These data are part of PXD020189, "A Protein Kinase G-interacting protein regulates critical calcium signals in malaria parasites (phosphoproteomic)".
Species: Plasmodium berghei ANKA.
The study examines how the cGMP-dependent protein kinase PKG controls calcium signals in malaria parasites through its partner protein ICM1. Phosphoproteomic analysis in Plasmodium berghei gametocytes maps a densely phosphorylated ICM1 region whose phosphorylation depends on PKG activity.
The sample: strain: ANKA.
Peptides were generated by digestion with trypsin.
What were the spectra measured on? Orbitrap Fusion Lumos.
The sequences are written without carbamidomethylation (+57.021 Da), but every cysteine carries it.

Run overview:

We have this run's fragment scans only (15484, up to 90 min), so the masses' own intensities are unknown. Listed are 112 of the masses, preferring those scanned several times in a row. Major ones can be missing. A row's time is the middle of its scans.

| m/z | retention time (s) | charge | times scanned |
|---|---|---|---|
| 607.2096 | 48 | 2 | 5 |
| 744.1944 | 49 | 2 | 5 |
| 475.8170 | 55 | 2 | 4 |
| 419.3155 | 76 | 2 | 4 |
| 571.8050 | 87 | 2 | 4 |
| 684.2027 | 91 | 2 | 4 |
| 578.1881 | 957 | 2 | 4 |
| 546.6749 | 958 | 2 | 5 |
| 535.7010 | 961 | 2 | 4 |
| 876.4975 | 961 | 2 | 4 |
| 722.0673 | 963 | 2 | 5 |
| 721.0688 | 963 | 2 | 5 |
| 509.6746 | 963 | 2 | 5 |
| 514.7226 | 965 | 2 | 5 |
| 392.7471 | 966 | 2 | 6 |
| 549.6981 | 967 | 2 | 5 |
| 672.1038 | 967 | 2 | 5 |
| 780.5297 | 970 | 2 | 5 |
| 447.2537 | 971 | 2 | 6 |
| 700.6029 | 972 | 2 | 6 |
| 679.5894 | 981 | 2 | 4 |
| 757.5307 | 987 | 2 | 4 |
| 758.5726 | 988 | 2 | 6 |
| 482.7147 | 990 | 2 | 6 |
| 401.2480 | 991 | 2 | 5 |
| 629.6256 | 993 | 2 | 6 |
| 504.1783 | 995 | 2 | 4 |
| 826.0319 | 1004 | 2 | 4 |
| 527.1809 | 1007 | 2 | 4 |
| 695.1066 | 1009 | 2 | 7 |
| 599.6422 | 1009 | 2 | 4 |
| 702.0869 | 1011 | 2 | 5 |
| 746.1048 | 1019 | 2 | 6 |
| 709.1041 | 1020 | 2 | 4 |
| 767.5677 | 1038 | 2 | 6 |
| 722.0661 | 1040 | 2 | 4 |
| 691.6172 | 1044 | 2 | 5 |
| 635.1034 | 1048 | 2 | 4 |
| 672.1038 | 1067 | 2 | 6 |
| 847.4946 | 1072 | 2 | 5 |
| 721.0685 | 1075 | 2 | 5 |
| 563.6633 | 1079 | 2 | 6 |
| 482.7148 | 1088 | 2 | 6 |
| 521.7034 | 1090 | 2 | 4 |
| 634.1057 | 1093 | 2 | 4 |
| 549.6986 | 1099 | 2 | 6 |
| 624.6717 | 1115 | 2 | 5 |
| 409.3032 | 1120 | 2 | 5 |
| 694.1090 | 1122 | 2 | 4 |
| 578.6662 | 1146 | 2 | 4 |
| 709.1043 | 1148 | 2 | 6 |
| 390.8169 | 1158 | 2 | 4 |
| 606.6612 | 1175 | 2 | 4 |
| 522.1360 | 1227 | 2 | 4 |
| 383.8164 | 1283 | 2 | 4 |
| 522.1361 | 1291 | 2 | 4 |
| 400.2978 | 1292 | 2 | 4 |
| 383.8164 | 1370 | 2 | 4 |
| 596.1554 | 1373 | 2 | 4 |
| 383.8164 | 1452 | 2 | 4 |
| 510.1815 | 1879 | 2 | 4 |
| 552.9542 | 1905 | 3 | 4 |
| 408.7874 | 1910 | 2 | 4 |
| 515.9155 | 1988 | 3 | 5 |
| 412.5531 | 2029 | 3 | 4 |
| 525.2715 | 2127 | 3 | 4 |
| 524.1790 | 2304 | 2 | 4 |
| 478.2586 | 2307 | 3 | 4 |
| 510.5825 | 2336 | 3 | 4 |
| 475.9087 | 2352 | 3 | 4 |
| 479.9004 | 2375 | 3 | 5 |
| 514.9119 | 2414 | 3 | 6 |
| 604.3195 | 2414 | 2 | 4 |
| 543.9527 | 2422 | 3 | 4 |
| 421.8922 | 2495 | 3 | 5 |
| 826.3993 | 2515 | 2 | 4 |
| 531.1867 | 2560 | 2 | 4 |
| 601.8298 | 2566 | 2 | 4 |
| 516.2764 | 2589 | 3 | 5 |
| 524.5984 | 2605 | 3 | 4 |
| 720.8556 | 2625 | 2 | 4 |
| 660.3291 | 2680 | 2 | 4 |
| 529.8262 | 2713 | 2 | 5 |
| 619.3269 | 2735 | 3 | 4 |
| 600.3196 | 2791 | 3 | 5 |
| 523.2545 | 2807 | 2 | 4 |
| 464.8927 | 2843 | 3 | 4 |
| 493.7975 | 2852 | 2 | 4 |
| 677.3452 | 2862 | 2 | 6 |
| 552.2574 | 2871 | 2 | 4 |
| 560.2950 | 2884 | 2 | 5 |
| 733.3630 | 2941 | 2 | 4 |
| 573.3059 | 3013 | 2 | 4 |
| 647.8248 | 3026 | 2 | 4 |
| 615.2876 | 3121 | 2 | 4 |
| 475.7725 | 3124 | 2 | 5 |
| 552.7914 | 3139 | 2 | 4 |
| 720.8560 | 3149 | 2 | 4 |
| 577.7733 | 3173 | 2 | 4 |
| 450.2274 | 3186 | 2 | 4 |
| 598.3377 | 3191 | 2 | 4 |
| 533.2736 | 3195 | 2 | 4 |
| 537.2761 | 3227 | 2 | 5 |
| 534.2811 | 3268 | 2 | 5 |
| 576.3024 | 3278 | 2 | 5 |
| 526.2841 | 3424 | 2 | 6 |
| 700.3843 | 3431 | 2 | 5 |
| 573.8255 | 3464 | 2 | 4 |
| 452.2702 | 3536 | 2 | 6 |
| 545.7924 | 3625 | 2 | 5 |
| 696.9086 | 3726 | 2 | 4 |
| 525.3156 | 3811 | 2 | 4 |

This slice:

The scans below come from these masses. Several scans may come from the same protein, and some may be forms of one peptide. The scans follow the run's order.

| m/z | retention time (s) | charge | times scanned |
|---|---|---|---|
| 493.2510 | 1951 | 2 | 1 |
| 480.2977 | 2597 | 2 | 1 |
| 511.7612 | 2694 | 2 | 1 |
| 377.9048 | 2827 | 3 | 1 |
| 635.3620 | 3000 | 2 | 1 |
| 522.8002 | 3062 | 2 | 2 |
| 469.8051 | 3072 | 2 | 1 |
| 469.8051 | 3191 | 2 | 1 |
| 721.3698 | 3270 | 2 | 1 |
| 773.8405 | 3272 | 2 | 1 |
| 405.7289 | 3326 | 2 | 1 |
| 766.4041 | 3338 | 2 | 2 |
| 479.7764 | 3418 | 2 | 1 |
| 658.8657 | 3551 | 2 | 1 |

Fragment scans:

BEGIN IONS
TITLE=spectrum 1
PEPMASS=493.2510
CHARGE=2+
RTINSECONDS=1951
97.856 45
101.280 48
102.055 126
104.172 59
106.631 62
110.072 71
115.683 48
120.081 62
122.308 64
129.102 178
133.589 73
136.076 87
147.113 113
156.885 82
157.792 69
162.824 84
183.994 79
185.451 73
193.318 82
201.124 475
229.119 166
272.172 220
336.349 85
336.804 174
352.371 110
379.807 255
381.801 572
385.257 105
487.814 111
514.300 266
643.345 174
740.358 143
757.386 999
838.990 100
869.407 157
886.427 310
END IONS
Interpretation: VENEELPR [high]
Protein: Dynein heavy chain, putative (PBANKA_0925400, A0A509AM69)
Assignments: Imm-E 102.06, a2 201.12, b2 229.12, y2 272.17, y3 385.26, y4 514.30, y5 643.35, y6-NH3 740.36, y6 757.39, y7-NH3 869.41, y7 886.43

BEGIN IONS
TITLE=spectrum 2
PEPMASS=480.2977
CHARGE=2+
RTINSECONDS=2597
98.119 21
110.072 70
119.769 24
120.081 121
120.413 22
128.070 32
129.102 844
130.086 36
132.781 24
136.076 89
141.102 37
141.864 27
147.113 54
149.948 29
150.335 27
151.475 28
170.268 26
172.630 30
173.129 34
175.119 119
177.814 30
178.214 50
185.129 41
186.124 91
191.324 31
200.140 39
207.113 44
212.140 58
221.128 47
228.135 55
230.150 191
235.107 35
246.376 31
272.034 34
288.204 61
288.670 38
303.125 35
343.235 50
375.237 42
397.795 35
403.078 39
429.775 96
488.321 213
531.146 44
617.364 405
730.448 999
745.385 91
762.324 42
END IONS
Interpretation: TKLELSIR [high]
Protein: Dynein heavy chain, putative (PBANKA_0925400, A0A509AM69)
Assignments: y1 175.12, b2-H2O 212.14, b2 230.15, y2 288.20, b3 343.24, y3 375.24, y7++ 429.78, y4 488.32, y5 617.36, y6 730.45

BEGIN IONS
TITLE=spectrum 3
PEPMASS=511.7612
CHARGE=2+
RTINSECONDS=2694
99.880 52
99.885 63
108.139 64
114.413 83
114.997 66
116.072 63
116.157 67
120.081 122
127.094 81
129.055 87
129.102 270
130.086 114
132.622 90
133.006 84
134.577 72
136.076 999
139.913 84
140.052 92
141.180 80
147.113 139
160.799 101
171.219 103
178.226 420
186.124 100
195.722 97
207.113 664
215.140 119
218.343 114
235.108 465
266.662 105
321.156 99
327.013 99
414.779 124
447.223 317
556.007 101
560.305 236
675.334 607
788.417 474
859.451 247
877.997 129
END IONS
Interpretation: YAIDIGNEK [high]
Protein: Dynein heavy chain, putative (PBANKA_0925400, A0A509AM69)
Assignments: y1-H2O 129.10, y1-NH3 130.09, Imm-Y 136.08, y1 147.11, a2 207.11, b2 235.11, y4 447.22, y5 560.31, y6 675.33, y7 788.42, y8 859.45

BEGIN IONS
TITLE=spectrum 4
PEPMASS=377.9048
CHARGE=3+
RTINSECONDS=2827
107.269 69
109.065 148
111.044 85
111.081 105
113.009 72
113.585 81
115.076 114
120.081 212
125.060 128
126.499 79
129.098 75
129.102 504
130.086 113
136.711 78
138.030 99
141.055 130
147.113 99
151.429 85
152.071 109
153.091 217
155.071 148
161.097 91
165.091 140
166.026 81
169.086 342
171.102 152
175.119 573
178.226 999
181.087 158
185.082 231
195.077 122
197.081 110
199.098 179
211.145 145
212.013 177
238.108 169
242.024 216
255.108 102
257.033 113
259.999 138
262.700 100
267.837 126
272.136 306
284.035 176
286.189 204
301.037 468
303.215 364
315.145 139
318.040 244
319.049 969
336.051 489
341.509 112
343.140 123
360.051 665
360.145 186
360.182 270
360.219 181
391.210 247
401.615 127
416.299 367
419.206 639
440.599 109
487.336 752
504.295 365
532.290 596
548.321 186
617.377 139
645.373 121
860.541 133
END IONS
Interpretation: DRFLIALKR [high]
Protein: Dynein heavy chain, putative (PBANKA_0925400, A0A509AM69)
Assignments: Imm-F 120.08, y1 175.12, b2-NH3 255.11, b2 272.14, y2-NH3 286.19, y2 303.22, a3 391.21, y3 416.30, b3 419.21, y4 487.34, a4 504.30, b4 532.29, a5 617.38, b5 645.37

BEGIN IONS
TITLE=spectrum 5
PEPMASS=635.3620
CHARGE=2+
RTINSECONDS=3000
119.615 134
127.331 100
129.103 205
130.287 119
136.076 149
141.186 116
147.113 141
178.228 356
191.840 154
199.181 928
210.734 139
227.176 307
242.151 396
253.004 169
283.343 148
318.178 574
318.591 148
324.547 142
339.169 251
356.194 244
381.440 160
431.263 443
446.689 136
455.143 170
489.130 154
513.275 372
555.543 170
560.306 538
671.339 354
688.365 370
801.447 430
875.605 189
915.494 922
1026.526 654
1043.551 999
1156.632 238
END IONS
Interpretation: ILQNLQELGNK [high]
Protein: Dynein heavy chain, putative (PBANKA_0925400, A0A509AM69)
Assignments: y1-H2O 129.10, y1 147.11, a2 199.18, b2 227.18, internal LQ 242.15, y3 318.18, internal LQN 356.19, y4 431.26, y9-H2O++ 513.28, y5 560.31, y6-NH3 671.34, y6 688.37, y7 801.45, y8 915.49, y9-NH3 1026.53, y9 1043.55, y10 1156.63

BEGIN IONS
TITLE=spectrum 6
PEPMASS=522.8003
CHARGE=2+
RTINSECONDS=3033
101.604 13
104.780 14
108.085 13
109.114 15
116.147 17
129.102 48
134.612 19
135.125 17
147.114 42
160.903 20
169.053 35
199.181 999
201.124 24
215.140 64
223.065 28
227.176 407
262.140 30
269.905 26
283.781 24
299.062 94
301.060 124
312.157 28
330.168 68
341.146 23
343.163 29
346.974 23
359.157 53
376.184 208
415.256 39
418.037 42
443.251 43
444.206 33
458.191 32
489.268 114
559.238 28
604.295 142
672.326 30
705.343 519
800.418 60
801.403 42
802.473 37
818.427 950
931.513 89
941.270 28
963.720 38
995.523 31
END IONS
Interpretation: LIITDINDK [high]
Protein: Dynein heavy chain, putative (PBANKA_0925400, A0A509AM69)
Assignments: y1-H2O 129.10, y1 147.11, a2 199.18, internal IT 215.14, b2 227.18, y2 262.14, internal ITD-H2O 312.16, internal ITD 330.17, internal DIN 343.16, y3-NH3 359.16, y3 376.18, internal IITD 443.25, internal DIND 458.19, y4 489.27, y5 604.30, y6 705.34, y7-H2O 800.42, y7-NH3 801.40, y7 818.43, y8 931.51

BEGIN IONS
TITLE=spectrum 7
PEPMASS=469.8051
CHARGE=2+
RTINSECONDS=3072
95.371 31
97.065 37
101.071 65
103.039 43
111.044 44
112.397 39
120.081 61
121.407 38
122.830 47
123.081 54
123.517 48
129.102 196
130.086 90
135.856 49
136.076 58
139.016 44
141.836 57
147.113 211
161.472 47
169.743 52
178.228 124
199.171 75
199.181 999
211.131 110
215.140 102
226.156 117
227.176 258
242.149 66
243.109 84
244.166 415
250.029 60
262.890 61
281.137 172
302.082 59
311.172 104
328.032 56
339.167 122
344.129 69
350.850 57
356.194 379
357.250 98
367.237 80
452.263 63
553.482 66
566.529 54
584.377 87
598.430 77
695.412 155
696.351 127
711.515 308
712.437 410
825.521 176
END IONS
Interpretation: IIQNILPK [medium]; else ILQNIIPK [very low]
Protein: Dynein heavy chain, putative (PBANKA_0925400, A0A509AM69)
Assignments for the leading candidate: Imm-Q 101.07, y1-H2O 129.10, y1-NH3 130.09, y1 147.11, a2 199.18, y2-H2O 226.16, b2 227.18, internal IQ 242.15, internal QN 243.11, y2 244.17, internal IQN 356.19, y3 357.25, y5 584.38, y6-NH3 695.41, y6 712.44, y7 825.52

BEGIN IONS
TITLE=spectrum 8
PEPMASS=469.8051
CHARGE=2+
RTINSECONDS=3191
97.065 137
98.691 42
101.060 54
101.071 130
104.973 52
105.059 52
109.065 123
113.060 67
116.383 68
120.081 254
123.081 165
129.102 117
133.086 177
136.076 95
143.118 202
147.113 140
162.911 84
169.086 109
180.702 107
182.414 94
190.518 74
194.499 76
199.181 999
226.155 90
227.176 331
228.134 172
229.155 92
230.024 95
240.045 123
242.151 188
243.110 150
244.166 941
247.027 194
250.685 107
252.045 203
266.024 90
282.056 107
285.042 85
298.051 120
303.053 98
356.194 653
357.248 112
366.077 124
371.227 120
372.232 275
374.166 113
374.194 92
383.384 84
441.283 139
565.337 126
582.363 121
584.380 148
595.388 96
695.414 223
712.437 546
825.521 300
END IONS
Interpretation: IIQNILPK [medium]; else ILQNIIPK [very low]
Protein: Dynein heavy chain, putative (PBANKA_0925400, A0A509AM69)
Assignments for the leading candidate: Imm-Q 101.07, y1-H2O 129.10, y1 147.11, a2 199.18, y2-H2O 226.16, b2 227.18, internal NI 228.13, internal IQ 242.15, internal QN 243.11, y2 244.17, internal IQN 356.19, y3 357.25, b5-NH3 565.34, b5 582.36, y5 584.38, y6-NH3 695.41, y6 712.44, y7 825.52

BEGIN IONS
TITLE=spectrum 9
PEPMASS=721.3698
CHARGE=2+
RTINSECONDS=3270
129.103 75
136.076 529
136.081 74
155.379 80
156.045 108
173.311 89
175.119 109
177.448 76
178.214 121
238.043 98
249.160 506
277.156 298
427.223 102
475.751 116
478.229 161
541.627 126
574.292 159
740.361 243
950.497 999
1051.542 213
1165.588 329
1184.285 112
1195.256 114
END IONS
Interpretation: YLNTPLYVTSDR [high]
Protein: Dynein heavy chain, putative (PBANKA_0925400, A0A509AM69)
Assignments: Imm-Y 136.08, y1 175.12, a2 249.16, b2 277.16, y7++ 427.22, y8++ 475.75, y4 478.23, y10-H2O++ 574.29, y6 740.36, y8 950.50, y9 1051.54, y10 1165.59

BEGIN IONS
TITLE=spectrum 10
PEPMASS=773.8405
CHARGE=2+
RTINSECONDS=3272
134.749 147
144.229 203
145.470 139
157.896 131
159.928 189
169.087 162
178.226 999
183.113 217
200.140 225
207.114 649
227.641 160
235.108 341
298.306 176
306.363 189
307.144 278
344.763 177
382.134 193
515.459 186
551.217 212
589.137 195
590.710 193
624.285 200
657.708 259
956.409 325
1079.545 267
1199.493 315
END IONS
Interpretation: SFINEELYEDCK [fairly high]
Protein: Dynein heavy chain, putative (PBANKA_0925400, A0A509AM69)
Assignments: a2 207.11, b2 235.11, y2 307.14, y4 551.22, y7 956.41, y9 1199.49

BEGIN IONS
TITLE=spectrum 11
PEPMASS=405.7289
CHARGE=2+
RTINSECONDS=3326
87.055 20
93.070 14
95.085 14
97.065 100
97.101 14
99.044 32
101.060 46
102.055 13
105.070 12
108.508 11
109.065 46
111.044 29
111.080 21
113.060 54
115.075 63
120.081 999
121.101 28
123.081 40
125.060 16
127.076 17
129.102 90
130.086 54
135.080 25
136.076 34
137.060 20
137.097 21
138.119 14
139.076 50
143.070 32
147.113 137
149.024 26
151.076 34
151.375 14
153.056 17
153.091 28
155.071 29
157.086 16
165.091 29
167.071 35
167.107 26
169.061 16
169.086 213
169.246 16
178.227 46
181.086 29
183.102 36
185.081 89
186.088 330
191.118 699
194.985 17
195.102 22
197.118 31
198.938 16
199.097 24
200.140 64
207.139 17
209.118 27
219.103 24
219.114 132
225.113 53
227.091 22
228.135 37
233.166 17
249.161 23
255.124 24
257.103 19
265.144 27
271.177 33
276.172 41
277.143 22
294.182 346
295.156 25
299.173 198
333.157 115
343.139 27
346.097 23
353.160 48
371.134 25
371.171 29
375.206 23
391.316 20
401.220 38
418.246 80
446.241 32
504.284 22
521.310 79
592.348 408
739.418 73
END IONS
Interpretation: AFANIFK [fairly high]
Protein: Dynein heavy chain, putative (PBANKA_0925400, A0A509AM69)
Assignments: Imm-N 87.06, Imm-F 120.08, y1-H2O 129.10, y1-NH3 130.09, y1 147.11, internal AN 186.09, a2 191.12, internal NI-CO 200.14, b2 219.11, internal NI 228.14, y2-H2O 276.17, y2 294.18, internal ANI 299.17, internal FAN 333.16, internal NIF 375.21, internal FANI 446.24, y4-NH3 504.28, y4 521.31, y5 592.35, y6 739.42

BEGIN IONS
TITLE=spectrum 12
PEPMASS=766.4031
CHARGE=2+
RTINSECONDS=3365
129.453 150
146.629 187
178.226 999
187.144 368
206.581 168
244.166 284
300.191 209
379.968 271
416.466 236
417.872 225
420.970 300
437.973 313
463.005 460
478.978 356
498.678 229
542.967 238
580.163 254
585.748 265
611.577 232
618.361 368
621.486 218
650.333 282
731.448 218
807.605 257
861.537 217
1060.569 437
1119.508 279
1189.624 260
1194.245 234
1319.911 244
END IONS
Interpretation: ITQEEEAIFINPK [fairly high]
Protein: Dynein heavy chain, putative (PBANKA_0925400, A0A509AM69)
Assignments: a2 187.14, y2 244.17, y5 618.36, y11-H2O++ 650.33, y6 731.45, y9 1060.57, y10 1189.62

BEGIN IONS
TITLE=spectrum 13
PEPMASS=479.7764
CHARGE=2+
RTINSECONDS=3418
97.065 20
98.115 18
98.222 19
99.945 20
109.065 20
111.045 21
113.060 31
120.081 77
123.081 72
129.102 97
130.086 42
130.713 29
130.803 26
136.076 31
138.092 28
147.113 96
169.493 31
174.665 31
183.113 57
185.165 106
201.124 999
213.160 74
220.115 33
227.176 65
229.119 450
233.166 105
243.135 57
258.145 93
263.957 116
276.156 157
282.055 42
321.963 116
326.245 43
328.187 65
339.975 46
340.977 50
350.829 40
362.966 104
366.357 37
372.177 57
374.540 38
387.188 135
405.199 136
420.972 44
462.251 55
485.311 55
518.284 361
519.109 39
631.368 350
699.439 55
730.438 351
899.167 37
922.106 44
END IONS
Interpretation: DLVILEEK [high]
Protein: Dynein heavy chain, putative (PBANKA_0925400, A0A509AM69)
Assignments: y1-H2O 129.10, y1-NH3 130.09, y1 147.11, internal LV-CO 185.17, a2 201.12, internal LV 213.16, internal IL 227.18, b2 229.12, internal LE 243.14, y2-H2O 258.15, y2 276.16, internal LVI 326.25, b3 328.19, internal LEE 372.18, y3-H2O 387.19, y3 405.20, y4 518.28, y5 631.37, y6 730.44

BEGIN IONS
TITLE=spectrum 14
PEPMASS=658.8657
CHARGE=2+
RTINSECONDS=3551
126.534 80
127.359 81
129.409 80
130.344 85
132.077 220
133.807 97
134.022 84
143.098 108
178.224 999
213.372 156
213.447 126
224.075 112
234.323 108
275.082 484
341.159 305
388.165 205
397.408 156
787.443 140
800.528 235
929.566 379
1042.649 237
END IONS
Interpretation: NCLEIQTVVLK [fairly high]
Protein: Dynein heavy chain, putative (PBANKA_0925400, A0A509AM69)
Assignments: b2 275.08, b3 388.17, y7 800.53, y8 929.57, y9 1042.65

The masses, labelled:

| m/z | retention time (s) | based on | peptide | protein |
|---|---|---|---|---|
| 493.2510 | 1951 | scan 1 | VENEELPR | Dynein heavy chain, putative (A0A509AM69) |
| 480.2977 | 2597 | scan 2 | TKLELSIR | Dynein heavy chain, putative (A0A509AM69) |
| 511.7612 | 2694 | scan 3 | YAIDIGNEK | Dynein heavy chain, putative (A0A509AM69) |
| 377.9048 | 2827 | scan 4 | DRFLIALKR | Dynein heavy chain, putative (A0A509AM69) |
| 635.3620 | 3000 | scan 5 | ILQNLQELGNK | Dynein heavy chain, putative (A0A509AM69) |
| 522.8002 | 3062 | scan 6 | LIITDINDK | Dynein heavy chain, putative (A0A509AM69) |
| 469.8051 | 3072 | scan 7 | IIQNILPK (I or L uncertain) | Dynein heavy chain, putative (A0A509AM69) |
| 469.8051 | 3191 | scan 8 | IIQNILPK (I or L uncertain) | Dynein heavy chain, putative (A0A509AM69) |
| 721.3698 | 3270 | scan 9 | YLNTPLYVTSDR | Dynein heavy chain, putative (A0A509AM69) |
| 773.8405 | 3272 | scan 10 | SFINEELYEDCK | Dynein heavy chain, putative (A0A509AM69) |
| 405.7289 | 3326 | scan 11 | AFANIFK | Dynein heavy chain, putative (A0A509AM69) |
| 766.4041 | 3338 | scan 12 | ITQEEEAIFINPK | Dynein heavy chain, putative (A0A509AM69) |
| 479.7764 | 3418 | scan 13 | DLVILEEK | Dynein heavy chain, putative (A0A509AM69) |
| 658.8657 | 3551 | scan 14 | NCLEIQTVVLK | Dynein heavy chain, putative (A0A509AM69) |

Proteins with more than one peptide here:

- Scans 1, 2, 3, 4, 5, 6, 7, 8, 9, 10, 11, 12, 13 and 14: 13 peptides of Dynein heavy chain, putative (PBANKA_0925400, A0A509AM69). These scans cover residues 3337-3345, 3361-3371, 3520-3527, 3574-3581, 3585-3592, 3661-3667, 3818-3826, 4269-4281, 4309-4320, 4351-4358, 4378-4386, 4815-4825 and 5132-5143 of its 5176 residues.